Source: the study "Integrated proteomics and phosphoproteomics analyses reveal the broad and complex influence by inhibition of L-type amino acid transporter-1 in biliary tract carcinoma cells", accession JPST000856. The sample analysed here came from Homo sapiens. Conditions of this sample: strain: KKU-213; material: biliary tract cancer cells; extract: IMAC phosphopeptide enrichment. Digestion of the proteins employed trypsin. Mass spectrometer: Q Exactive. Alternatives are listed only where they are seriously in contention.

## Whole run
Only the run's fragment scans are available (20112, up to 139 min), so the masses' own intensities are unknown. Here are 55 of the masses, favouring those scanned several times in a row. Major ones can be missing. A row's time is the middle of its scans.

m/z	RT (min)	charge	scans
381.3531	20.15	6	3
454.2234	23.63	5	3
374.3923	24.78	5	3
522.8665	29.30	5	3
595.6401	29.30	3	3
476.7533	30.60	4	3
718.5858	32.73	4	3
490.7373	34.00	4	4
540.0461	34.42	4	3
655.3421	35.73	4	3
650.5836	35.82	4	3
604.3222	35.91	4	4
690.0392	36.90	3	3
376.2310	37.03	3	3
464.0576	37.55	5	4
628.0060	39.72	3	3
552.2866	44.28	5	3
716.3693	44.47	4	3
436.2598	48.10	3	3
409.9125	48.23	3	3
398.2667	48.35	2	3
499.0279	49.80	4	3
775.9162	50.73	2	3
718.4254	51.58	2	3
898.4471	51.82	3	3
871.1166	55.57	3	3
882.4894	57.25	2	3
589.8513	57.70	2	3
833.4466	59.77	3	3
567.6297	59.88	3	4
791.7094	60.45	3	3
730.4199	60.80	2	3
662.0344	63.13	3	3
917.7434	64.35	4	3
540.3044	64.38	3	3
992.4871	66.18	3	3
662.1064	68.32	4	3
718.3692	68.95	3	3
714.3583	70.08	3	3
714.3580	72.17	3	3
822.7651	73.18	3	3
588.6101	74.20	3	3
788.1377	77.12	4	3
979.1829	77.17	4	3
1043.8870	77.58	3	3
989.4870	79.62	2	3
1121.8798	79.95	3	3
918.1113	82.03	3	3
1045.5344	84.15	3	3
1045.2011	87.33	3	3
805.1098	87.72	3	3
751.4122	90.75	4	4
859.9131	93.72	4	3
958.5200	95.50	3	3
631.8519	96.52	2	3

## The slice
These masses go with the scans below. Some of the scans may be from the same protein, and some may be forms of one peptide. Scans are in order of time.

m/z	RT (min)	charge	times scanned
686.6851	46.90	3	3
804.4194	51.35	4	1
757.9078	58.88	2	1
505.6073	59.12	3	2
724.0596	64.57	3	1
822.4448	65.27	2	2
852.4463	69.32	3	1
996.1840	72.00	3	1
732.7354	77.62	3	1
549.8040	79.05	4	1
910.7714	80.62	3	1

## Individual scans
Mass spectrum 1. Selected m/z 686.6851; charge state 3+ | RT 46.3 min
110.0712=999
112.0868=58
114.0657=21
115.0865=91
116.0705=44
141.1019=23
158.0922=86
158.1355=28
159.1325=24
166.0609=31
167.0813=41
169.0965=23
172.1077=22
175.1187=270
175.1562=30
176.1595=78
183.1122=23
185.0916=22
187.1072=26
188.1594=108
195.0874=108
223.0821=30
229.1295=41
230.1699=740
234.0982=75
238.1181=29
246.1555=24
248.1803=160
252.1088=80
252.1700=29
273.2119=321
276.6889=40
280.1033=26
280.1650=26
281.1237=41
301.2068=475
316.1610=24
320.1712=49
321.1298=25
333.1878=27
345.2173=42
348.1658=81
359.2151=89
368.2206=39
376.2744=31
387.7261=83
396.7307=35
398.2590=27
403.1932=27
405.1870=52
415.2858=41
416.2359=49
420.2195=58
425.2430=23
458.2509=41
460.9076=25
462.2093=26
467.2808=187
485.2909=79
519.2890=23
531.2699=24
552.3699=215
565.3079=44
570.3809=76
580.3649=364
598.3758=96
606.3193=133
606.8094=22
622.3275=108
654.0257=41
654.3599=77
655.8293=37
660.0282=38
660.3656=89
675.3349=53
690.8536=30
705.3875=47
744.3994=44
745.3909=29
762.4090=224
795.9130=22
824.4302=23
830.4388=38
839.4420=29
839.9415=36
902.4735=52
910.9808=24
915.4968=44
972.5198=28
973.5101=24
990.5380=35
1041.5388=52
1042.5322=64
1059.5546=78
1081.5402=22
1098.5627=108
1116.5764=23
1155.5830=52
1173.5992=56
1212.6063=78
Assigned peaks: 112.0868 immonium R-NH3 | 158.0922 y1-NH3 | 175.1187 y1 | 238.1181 y5^2 | 458.2509 y8^2 | 915.4968 b10 | 972.5198 b11
ID: GLGEALGGLFGGGGQRREGGGR
Estimated confidence: toss-up
Also possible: none found
Protein: Calpain small subunit 2 (CAPNS2, Q96L46), if the peptide is right

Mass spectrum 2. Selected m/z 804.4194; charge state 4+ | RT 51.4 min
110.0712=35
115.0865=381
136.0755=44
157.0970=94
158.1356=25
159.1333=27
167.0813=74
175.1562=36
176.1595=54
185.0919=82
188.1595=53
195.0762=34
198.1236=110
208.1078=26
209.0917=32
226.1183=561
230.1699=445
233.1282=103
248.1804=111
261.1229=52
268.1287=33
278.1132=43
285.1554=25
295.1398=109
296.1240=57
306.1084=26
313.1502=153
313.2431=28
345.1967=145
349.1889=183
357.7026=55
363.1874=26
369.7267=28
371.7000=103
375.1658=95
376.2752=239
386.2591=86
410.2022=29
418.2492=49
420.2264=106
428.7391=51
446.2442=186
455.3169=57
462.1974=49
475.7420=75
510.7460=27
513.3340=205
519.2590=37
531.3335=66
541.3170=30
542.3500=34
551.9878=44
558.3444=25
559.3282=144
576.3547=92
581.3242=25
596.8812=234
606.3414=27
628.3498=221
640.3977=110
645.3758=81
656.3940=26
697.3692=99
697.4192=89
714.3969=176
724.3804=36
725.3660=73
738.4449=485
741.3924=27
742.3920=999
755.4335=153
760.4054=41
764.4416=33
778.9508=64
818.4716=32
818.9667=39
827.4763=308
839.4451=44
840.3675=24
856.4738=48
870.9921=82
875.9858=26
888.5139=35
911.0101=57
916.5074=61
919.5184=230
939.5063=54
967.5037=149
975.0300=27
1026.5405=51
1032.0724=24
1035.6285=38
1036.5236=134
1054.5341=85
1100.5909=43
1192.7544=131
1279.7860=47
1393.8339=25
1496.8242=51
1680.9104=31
Assigned peaks: 110.0712 immonium H | 136.0755 immonium Y | 157.0970 int SP-CO | 167.0813 int SP-H2O | 185.0919 int SP | 198.1236 int PQ-CO | 226.1183 int PQ | 230.1699 cleaved tag | 233.1282 int PY-CO | 261.1229 int PY | 278.1132 int YN | 295.1398 int PQS-H2O | 313.1502 int PQS | 345.1967 b1 | 369.7267 y4^2 | 375.1658 int PYN | 376.2752 y1 | 410.2022 int PQSP | 418.2492 a2 | 446.2442 b2 | 455.3169 int PK[TMT6plex] | 462.1974 int SPYN | 513.3340 y2 | 531.3335 a3 | 541.3170 b3-H2O | 542.3500 int SPK[TMT6plex] | 551.9878 y10^3 | 559.3282 b3 | 596.8812 y6^2 | 628.3498 b4-H3PO4 | 640.3977 y7^2 | 656.3940 int NSPK[TMT6plex] | 697.4192 y8^2 | 738.4449 y4 | 742.3920 b5-H3PO4 | 778.9508 y9^2 | 818.4716 y10-H2O^2 | 818.9667 y10-NH3^2 | 827.4763 y10^2 | 839.4451 b6-H3PO4 | 840.3675 b5 | 870.9921 y11^2 | 911.0101 y12-NH3^2 | 916.5074 int PYNSPK[TMT6plex] | 919.5184 y12^2 | 967.5037 b7-H3PO4 | 975.0300 y13-NH3^2 | 1032.0724 y14^2 | 1054.5341 b8-H3PO4 | 1192.7544 y6 | 1279.7860 y7 | 1393.8339 y8
ID: [TMT6plex]-DTLS[Phospho]NPQSPQPSPYNSPK[TMT6plex]PQHK[TMT6plex]
Estimated confidence: near certain
Also possible: none found
Protein: E3 ubiquitin-protein ligase NEDD4-like (NEDD4L, Q96PU5)

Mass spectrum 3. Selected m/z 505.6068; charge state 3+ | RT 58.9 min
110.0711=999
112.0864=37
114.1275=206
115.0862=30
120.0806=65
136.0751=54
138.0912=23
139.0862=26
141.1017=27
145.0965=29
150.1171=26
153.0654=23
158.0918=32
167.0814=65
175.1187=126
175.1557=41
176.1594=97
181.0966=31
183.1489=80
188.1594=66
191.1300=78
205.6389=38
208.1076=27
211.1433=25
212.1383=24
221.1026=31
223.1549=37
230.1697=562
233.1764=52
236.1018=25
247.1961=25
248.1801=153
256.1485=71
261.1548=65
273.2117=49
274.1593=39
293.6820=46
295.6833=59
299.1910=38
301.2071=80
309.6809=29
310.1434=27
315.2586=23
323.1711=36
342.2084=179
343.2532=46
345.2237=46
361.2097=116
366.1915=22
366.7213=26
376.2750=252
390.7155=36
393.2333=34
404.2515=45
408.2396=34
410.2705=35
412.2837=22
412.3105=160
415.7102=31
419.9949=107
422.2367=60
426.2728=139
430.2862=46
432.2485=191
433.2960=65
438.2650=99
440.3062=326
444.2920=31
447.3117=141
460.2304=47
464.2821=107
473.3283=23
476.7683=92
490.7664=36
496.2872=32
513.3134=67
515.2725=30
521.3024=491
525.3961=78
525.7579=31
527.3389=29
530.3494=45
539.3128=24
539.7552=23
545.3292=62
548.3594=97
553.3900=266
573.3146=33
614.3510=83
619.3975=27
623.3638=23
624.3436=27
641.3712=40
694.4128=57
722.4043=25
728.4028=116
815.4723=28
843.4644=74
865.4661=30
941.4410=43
Assigned peaks: 230.1697 cleaved tag | 361.2097 b1 | 376.2750 y1 | 404.2515 a2 | 430.2862 y2-NH3 | 432.2485 b2 | 447.3117 y2 | 530.3494 y3-H2O | 545.3292 b3 | 548.3594 y3 | 614.3510 b4-H3PO4 | 619.3975 y4
ID: [TMT6plex]-MALS[Phospho]PSATAK[TMT6plex]
Estimated confidence: likely
Also possible: [TMT6plex]-MALSPS[Phospho]ATAK[TMT6plex] - long shot
Protein: Dual specificity protein phosphatase CDC14A (CDC14A, Q9UNH5)

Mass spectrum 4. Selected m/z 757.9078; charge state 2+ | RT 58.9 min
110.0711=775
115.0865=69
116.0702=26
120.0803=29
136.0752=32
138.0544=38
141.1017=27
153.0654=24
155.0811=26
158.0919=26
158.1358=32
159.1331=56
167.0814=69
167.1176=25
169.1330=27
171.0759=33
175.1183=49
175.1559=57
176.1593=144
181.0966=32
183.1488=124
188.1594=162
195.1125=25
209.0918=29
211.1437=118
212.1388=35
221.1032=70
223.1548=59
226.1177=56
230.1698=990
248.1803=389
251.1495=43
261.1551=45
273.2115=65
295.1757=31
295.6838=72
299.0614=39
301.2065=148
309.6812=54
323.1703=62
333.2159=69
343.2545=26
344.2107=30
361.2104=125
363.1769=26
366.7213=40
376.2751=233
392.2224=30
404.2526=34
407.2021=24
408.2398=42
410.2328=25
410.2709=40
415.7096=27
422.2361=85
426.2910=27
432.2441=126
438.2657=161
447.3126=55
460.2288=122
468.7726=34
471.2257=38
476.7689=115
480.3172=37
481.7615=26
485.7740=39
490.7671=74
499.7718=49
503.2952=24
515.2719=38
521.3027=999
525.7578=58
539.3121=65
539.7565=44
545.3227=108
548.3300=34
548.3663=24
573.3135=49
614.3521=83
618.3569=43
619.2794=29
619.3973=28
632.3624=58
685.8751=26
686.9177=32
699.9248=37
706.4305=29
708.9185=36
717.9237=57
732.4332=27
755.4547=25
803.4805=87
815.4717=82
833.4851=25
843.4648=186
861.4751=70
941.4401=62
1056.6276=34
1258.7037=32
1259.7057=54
Assigned peaks: 230.1698 cleaved tag | 333.2159 a1 | 361.2104 b1 | 376.2751 y1 | 404.2526 a2 | 432.2441 b2 | 447.3126 y2 | 548.3663 y3 | 614.3521 b4-H3PO4 | 619.3973 y4 | 706.4305 y5 | 708.9185 precursor-H3PO4^2 | 803.4805 y6 | 1056.6276 y9-H3PO4
ID: [TMT6plex]-MALS[Phospho]PSATAK[TMT6plex]
Estimated confidence: very likely
Also possible: none found
Protein: Dual specificity protein phosphatase CDC14A (CDC14A, Q9UNH5)

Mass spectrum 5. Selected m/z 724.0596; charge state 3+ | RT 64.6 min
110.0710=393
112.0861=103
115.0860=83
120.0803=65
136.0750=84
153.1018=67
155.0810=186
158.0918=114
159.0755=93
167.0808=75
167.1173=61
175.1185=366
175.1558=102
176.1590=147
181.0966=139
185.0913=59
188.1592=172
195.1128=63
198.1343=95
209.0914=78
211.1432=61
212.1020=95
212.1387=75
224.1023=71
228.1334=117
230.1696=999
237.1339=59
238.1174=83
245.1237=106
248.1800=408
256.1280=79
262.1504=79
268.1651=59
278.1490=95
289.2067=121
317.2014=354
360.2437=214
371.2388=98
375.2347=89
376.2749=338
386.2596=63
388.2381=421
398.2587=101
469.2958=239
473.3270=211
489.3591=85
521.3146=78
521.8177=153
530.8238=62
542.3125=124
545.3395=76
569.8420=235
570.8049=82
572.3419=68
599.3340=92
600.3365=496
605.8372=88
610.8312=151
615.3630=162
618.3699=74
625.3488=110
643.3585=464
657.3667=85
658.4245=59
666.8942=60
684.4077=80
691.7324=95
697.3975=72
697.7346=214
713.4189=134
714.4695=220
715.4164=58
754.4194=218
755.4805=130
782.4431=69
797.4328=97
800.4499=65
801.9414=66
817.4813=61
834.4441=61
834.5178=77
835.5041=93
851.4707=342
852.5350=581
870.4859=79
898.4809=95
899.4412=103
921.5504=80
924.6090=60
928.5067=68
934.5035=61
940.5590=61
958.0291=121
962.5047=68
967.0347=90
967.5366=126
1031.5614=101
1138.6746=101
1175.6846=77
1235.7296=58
Assigned peaks: 112.0861 immonium R-NH3 | 158.0918 y1-NH3 | 175.1185 y1 | 230.1696 cleaved tag | 238.1174 int PGT-H2O | 245.1237 y2-NH3 | 256.1280 int PGT | 262.1504 y2 | 268.1651 int PLG | 289.2067 a1 | 317.2014 b1 | 360.2437 a2 | 375.2347 y3 | 388.2381 b2 | 542.3125 b4 | 545.3395 y5 | 610.8312 b11-H3PO4^2 | 615.3630 a5 | 625.3488 b5-H2O | 643.3585 b5 | 658.4245 y6 | 666.8942 y13-H3PO4^2 | 715.4164 y14-H3PO4^2 | 755.4805 y7 | 797.4328 b7 | 834.5178 y8-H2O | 835.5041 y8-NH3 | 852.5350 y8 | 870.4859 a8 | 898.4809 b8 | 921.5504 y9-H3PO4
ID: [TMT6plex]-SAPGTPGTPRS[Phospho]PPLGLISR
Estimated confidence: very likely
Also possible: none found
Protein: Mitogen-activated protein kinase kinase kinase 11 (MAP3K11, Q16584)

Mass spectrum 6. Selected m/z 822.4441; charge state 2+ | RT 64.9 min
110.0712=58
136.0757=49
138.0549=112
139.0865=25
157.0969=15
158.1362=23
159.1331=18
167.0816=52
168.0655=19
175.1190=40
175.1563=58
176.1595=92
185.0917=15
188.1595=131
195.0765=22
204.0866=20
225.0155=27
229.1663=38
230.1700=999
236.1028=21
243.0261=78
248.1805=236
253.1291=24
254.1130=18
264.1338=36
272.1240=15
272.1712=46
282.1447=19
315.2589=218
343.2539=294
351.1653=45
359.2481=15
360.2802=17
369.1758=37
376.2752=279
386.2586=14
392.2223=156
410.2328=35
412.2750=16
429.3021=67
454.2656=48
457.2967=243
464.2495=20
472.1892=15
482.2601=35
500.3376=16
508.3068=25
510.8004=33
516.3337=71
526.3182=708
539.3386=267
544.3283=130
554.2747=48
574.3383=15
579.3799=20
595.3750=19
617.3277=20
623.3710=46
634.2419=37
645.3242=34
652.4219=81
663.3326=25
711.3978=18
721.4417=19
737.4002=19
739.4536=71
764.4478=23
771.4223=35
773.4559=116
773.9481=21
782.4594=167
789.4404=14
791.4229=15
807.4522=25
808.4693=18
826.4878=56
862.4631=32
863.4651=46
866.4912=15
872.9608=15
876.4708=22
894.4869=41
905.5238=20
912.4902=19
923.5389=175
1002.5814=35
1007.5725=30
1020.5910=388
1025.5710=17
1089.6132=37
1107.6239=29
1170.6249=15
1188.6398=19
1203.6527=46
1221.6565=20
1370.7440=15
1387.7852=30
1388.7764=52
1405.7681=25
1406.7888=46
Assigned peaks: 136.0757 immonium Y | 157.0969 int PS-CO | 167.0816 int PS-H2O | 185.0917 int PS | 230.1700 cleaved tag | 254.1130 int PSS-H2O | 264.1338 int PPS-H2O | 272.1240 int PSS | 282.1447 int PPS | 315.2589 a1 | 343.2539 b1 | 359.2481 y1-NH3 | 369.1758 int PPSS | 376.2752 y1 | 429.3021 a2 | 457.2967 b2 | 482.2601 int PPSSI | 510.8004 y7^2 | 526.3182 b3-H3PO4 | 539.3386 y2 | 623.3710 b4-H3PO4 | 645.3242 int PPSSIY | 652.4219 y3 | 721.4417 y4-H2O | 739.4536 y4 | 773.4559 precursor-H3PO4^2 | 807.4522 b6-H3PO4 | 808.4693 y5-H2O | 826.4878 y5 | 894.4869 b7-H3PO4 | 905.5238 y6-H2O | 923.5389 y6 | 1002.5814 y7-H2O | 1007.5725 b8-H3PO4 | 1020.5910 y7 | 1089.6132 y8-H3PO4 | 1170.6249 b9-H3PO4 | 1203.6527 y9-H3PO4
ID: [TMT6plex]-LNS[Phospho]PPSSIYK[TMT6plex]
Estimated confidence: near certain
Also possible: none found
Protein: Fibronectin type III domain-containing protein 3B (FNDC3B, Q53EP0)

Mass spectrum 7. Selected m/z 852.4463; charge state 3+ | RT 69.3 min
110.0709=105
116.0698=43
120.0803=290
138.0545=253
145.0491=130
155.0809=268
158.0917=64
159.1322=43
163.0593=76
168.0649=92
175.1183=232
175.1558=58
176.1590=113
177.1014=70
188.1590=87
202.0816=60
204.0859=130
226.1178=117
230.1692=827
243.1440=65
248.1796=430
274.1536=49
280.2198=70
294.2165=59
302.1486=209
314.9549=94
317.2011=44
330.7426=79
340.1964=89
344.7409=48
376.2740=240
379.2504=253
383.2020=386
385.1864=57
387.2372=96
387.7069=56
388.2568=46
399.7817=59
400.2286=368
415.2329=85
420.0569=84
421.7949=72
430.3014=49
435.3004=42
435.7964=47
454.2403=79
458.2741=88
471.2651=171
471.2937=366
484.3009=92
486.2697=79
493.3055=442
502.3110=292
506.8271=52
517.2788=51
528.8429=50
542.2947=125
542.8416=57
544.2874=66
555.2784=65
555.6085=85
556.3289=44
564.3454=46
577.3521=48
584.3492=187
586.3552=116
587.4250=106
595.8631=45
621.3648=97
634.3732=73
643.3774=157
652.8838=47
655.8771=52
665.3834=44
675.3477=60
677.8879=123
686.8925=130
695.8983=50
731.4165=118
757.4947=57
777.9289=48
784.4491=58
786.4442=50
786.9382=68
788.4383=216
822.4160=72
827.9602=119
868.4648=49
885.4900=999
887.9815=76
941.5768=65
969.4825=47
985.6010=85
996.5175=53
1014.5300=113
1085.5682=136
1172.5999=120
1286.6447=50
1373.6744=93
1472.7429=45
Assigned peaks: 120.0803 immonium F | 155.0809 int PG | 158.0917 y1-NH3 | 175.1183 y1 | 202.0816 int SN | 226.1178 int APG | 230.1692 cleaved tag | 294.2165 b1^2 | 302.1486 int PGF | 344.7409 b2^2 | 379.2504 b3-H3PO4^2 | 383.2020 y4-NH3 | 400.2286 y4 | 415.2329 int PGFL | 435.7964 b4-H3PO4^2 | 454.2403 y5-NH3 | 471.2651 y5 | 486.2697 int PGFLA | 493.3055 b5-H3PO4^2 | 542.2947 b5^2 | 542.8416 b6-H3PO4^2 | 584.3492 y6 | 586.3552 b7-H3PO4^2 | 587.4250 b1 | 643.3774 b8-H3PO4^2 | 686.8925 b9-H3PO4^2 | 731.4165 y7 | 757.4947 b3-H3PO4 | 786.9382 b11-H3PO4^2 | 788.4383 y8 | 868.4648 y9-NH3 | 885.4900 y9 | 985.6010 b5-H3PO4 | 996.5175 y10-H2O | 1014.5300 y10 | 1085.5682 y11 | 1172.5999 y12 | 1286.6447 y13 | 1373.6744 y14 | 1472.7429 y15
ID: [TMT6plex]-K[TMT6plex]TS[Phospho]LDVSNSAEPGFLAPGAR
Estimated confidence: very likely
Also possible: none found
Protein: Neuron navigator 1 (NAV1, Q8NEY1)

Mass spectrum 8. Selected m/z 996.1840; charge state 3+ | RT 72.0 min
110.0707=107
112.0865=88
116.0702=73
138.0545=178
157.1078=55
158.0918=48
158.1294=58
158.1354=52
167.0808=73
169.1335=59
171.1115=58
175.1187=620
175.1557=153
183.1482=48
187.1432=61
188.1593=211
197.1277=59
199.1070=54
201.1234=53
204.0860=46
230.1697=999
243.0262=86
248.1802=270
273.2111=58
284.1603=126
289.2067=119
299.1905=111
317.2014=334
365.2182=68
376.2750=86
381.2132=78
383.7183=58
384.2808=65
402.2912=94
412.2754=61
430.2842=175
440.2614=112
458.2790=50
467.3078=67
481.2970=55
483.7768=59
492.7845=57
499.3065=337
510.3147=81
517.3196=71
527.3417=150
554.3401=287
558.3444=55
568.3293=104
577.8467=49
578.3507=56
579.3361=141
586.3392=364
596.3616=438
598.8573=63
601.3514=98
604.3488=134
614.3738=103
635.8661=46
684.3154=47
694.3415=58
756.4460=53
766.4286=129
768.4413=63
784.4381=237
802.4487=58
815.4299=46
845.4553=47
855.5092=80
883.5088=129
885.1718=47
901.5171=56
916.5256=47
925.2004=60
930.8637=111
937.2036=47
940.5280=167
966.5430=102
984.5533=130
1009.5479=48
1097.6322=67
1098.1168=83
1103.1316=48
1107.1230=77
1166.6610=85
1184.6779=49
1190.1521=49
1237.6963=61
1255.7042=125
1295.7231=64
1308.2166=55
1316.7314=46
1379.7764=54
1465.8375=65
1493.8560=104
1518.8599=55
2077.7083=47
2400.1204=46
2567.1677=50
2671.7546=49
Assigned peaks: 112.0865 immonium R-NH3 | 157.1078 y1-H2O | 158.0918 y1-NH3 | 175.1187 y1 | 230.1697 cleaved tag | 289.2067 a1 | 317.2014 b1 | 402.2912 a2 | 412.2754 b2-H2O | 430.2842 b2 | 499.3065 b3-H2O | 510.3147 y4-NH3 | 517.3196 b3 | 527.3417 y4 | 586.3392 b4-H2O | 596.3616 y5-H3PO4 | 598.8573 y9-H3PO4^2 | 601.3514 int GAK[TMT6plex]D | 604.3488 b4 | 694.3415 y5 | 768.4413 y12-H3PO4^2 | 784.4381 b6-H2O | 802.4487 b6 | 883.5088 b7-H2O | 901.5171 b7 | 984.5533 b8-H3PO4 | 1097.6322 b9-H3PO4 | 1098.1168 b18-H3PO4^2 | 1184.6779 b10-H3PO4 | 1255.7042 b11-H3PO4 | 1465.8375 b13-H3PO4
ID: [TMT6plex]-SLSSPTVT[Phospho]LSAPLEGAK[TMT6plex]DS[Phospho]PVRR
Estimated confidence: toss-up
Also possible: [TMT6plex]-SLSSPTVTLS[Phospho]APLEGAK[TMT6plex]DS[Phospho]PVRR - toss-up
Protein: E3 ubiquitin-protein ligase NEDD4-like (NEDD4L, Q96PU5)

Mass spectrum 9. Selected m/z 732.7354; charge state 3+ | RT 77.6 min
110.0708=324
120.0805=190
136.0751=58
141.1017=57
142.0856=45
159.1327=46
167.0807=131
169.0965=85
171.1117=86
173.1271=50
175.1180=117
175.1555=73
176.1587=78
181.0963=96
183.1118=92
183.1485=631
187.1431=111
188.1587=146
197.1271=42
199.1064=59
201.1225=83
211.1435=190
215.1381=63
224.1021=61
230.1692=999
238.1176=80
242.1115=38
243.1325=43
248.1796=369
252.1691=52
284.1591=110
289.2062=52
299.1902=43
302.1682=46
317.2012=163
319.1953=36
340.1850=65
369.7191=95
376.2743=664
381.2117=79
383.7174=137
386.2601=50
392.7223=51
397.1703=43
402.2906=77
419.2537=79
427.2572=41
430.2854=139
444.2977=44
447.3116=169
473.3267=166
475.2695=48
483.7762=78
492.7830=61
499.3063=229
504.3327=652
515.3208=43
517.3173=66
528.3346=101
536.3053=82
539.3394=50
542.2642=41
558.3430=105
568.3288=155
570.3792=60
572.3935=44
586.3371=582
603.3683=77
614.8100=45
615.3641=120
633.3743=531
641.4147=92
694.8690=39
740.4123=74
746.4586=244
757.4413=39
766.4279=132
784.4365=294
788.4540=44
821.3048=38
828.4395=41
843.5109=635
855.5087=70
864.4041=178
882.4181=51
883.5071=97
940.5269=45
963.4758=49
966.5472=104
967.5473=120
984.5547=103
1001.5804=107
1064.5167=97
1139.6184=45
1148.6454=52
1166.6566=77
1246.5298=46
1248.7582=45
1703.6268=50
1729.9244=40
Assigned peaks: 141.1017 int AP-CO | 169.0965 int AP | 171.1117 int PT-CO | 173.1271 int LS-CO | 181.0963 int PT-H2O | 183.1118 int LS-H2O | 183.1485 int PL-CO | 187.1431 int TL-CO | 197.1271 int TL-H2O | 199.1064 int PT | 201.1225 int LS | 211.1435 int PL | 215.1381 int TL | 230.1692 cleaved tag | 243.1325 int LE | 284.1591 int TVT-H2O | 289.2062 a1 | 302.1682 int TVT | 317.2012 b1 | 340.1850 int PLE | 376.2743 y1 | 402.2906 a2 | 430.2854 b2 | 447.3116 y2 | 492.7830 y8-NH3^2 | 499.3063 b3-H2O | 504.3327 y3 | 517.3173 b3 | 586.3371 b4-H3PO4 | 615.3641 y4-H2O | 633.3743 y4 | 746.4586 y5 | 784.4365 b6-H3PO4 | 843.5109 y6 | 864.4041 b6-H2O | 882.4181 b6 | 883.5071 b7-H3PO4 | 963.4758 b7-H2O | 984.5547 b8-H3PO4 | 1001.5804 y8 | 1064.5167 b8-H2O
ID: [TMT6plex]-SLSS[Phospho]PTVTLSAPLEGAK[TMT6plex]
Estimated confidence: very likely
Also possible: none found
Protein: E3 ubiquitin-protein ligase NEDD4-like (NEDD4L, Q96PU5)

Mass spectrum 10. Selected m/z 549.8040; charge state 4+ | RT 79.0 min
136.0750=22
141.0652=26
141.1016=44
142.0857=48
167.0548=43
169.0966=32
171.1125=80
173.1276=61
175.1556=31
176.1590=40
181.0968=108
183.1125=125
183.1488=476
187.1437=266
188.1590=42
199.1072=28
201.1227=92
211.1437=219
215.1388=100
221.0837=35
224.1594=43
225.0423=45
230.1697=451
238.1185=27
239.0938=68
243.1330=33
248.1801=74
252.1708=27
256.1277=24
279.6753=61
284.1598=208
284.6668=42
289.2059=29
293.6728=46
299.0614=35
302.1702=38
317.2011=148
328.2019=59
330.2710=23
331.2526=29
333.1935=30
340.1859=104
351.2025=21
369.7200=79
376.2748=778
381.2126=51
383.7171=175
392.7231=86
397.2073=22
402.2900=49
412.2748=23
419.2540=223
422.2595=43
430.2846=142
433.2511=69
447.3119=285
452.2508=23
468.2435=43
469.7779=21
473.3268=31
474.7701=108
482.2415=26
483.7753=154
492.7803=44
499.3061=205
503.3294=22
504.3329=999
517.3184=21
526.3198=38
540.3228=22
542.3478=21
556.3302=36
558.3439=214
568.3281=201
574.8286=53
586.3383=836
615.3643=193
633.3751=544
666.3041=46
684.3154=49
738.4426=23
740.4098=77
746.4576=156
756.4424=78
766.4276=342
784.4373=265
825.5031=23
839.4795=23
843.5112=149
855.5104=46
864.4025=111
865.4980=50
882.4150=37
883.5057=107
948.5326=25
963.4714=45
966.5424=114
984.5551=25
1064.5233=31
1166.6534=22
Same neutral mass as scan 9, at another charge. The peaks in common include that scan's b3, b6, y1, y2, y3, y4, y5 and y6.
Assigned peaks: 141.1016 int AP-CO | 169.0966 int AP | 171.1125 int PT-CO | 173.1276 int LS-CO | 181.0968 int PT-H2O | 183.1125 int LS-H2O | 183.1488 int PL-CO | 187.1437 int TL-CO | 199.1072 int PT | 201.1227 int LS | 211.1437 int PL | 215.1388 int TL | 224.1594 y2^2 | 230.1697 cleaved tag | 238.1185 int SAP-H2O | 243.1330 int LE | 256.1277 int SAP | 284.1598 int TVT-H2O | 289.2059 a1 | 302.1702 int TVT | 317.2011 b1 | 340.1859 int PLE | 376.2748 y1 | 397.2073 int PLEG | 402.2900 a2 | 412.2748 b2-H2O | 422.2595 y6^2 | 430.2846 b2 | 447.3119 y2 | 468.2435 int PLEGA | 492.7803 y8-NH3^2 | 499.3061 b3-H2O | 504.3329 y3 | 517.3184 b3 | 586.3383 b4-H3PO4 | 615.3643 y4-H2O | 633.3751 y4 | 666.3041 b4-H2O | 684.3154 b4 | 746.4576 y5 | 784.4373 b6-H3PO4 | 825.5031 y6-H2O | 843.5112 y6 | 864.4025 b6-H2O | 882.4150 b6 | 883.5057 b7-H3PO4 | 963.4714 b7-H2O | 984.5551 b8-H3PO4 | 1064.5233 b8-H2O
ID: [TMT6plex]-SLSS[Phospho]PTVTLSAPLEGAK[TMT6plex]
Estimated confidence: very likely
Also possible: [TMT6plex]-SLS[Phospho]SPTVTLSAPLEGAK[TMT6plex] - long shot
Protein: E3 ubiquitin-protein ligase NEDD4-like (NEDD4L, Q96PU5)

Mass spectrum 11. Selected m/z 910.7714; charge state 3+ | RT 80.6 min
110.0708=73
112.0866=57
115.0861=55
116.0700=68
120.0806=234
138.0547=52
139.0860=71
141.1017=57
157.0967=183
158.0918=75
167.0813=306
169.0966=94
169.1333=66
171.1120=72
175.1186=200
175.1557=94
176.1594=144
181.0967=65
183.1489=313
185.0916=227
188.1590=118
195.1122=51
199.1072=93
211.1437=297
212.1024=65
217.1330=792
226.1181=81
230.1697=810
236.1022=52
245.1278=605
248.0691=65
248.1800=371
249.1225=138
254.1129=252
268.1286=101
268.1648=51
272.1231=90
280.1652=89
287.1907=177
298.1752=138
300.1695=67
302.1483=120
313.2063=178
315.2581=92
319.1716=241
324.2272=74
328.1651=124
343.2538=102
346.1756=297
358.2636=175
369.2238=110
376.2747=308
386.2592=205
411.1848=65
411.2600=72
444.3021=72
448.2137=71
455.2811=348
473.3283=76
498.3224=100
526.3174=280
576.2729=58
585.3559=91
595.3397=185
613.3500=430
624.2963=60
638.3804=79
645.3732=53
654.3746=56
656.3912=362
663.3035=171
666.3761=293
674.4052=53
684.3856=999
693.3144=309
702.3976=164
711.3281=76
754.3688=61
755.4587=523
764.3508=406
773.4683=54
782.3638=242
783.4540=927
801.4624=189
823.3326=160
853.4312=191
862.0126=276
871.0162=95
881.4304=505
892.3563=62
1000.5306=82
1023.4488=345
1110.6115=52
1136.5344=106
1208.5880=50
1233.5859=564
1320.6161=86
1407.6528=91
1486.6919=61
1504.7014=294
Assigned peaks: 112.0866 immonium R-NH3 | 120.0806 immonium F | 157.0967 int PS-CO | 158.0918 y1-NH3 | 167.0813 int PS-H2O | 171.1120 int AV | 175.1186 y1 | 181.0967 int TP-H2O | 183.1489 int PL-CO | 185.0916 int PS | 199.1072 int TP | 211.1437 int PL | 217.1330 int PF-CO | 230.1697 cleaved tag | 245.1278 int PF | 248.0691 int SC[Carbamidomethyl] | 249.1225 int FT | 254.1129 int PSS-H2O | 268.1648 int AVP | 272.1231 int PSS | 280.1652 int SPL-H2O | 287.1907 b1 | 298.1752 int SPL | 302.1483 y3-NH3 | 319.1716 y3 | 324.2272 int PLL | 328.1651 int PFT-H2O | 346.1756 int PFT | 358.2636 a2 | 386.2592 b2 | 411.2600 int SPLL | 448.2137 y4 | 455.2811 b3-H3PO4 | 526.3174 b4-H3PO4 | 576.2729 y5 | 595.3397 int PSSPLL | 613.3500 b5-H3PO4 | 624.2963 b4 | 663.3035 y6 | 684.3856 b6-H3PO4 | 693.3144 b5-H2O | 711.3281 b5 | 754.3688 a6 | 764.3508 b6-H2O | 782.3638 b6 | 783.4540 b7-H3PO4 | 823.3326 y7 | 853.4312 a7 | 881.4304 b7 | 892.3563 y8-H2O | 1023.4488 y9 | 1136.5344 y10 | 1208.5880 b10-H2O | 1233.5859 y11 | 1320.6161 y12 | 1407.6528 y13 | 1486.6919 y14-H2O | 1504.7014 y14
ID: [TMT6plex]-GVS[Phospho]ASAVPFTPSSPLLSC[Carbamidomethyl]SQEGSR
Estimated confidence: near certain
Also possible: none found
Protein: ARF GTPase-activating protein GIT1 (GIT1, Q9Y2X7)

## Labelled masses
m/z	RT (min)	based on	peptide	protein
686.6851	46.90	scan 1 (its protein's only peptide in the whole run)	GLGEALGGLFGGGGQRREGGGR (only a guess)	CAPNS2, if the peptide is right (rests on one peptide)
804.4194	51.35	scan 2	[TMT6plex]-DTLS[Phospho]NPQSPQPSPYNSPK[TMT6plex]PQHK[TMT6plex]	NEDD4L
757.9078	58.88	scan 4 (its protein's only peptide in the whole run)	[TMT6plex]-MALS[Phospho]PSATAK[TMT6plex]	CDC14A (rests on one peptide)
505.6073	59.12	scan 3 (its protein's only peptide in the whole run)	[TMT6plex]-MALS[Phospho]PSATAK[TMT6plex] (site uncertain)	CDC14A (rests on one peptide)
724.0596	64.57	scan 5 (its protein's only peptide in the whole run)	[TMT6plex]-SAPGTPGTPRS[Phospho]PPLGLISR	MAP3K11 (rests on one peptide)
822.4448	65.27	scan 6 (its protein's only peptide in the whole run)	[TMT6plex]-LNS[Phospho]PPSSIYK[TMT6plex]	FNDC3B (rests on one peptide)
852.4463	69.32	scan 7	[TMT6plex]-K[TMT6plex]TS[Phospho]LDVSNSAEPGFLAPGAR	NAV1
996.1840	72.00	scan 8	[TMT6plex]-SLSSPTVT[Phospho]LSAPLEGAK[TMT6plex]DS[Phospho]PVRR (site uncertain)	NEDD4L
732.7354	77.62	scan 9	[TMT6plex]-SLSS[Phospho]PTVTLSAPLEGAK[TMT6plex]	NEDD4L
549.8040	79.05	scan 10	[TMT6plex]-SLSS[Phospho]PTVTLSAPLEGAK[TMT6plex] (site uncertain)	NEDD4L
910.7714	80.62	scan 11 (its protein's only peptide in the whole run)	[TMT6plex]-GVS[Phospho]ASAVPFTPSSPLLSC[Carbamidomethyl]SQEGSR	GIT1 (rests on one peptide)

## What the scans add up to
- Scans 2, 8, 9 and 10: 3 peptides of E3 ubiquitin-protein ligase NEDD4-like (NEDD4L, Q96PU5). These scans cover residues 446-468 and 472-493 of its 975 residues.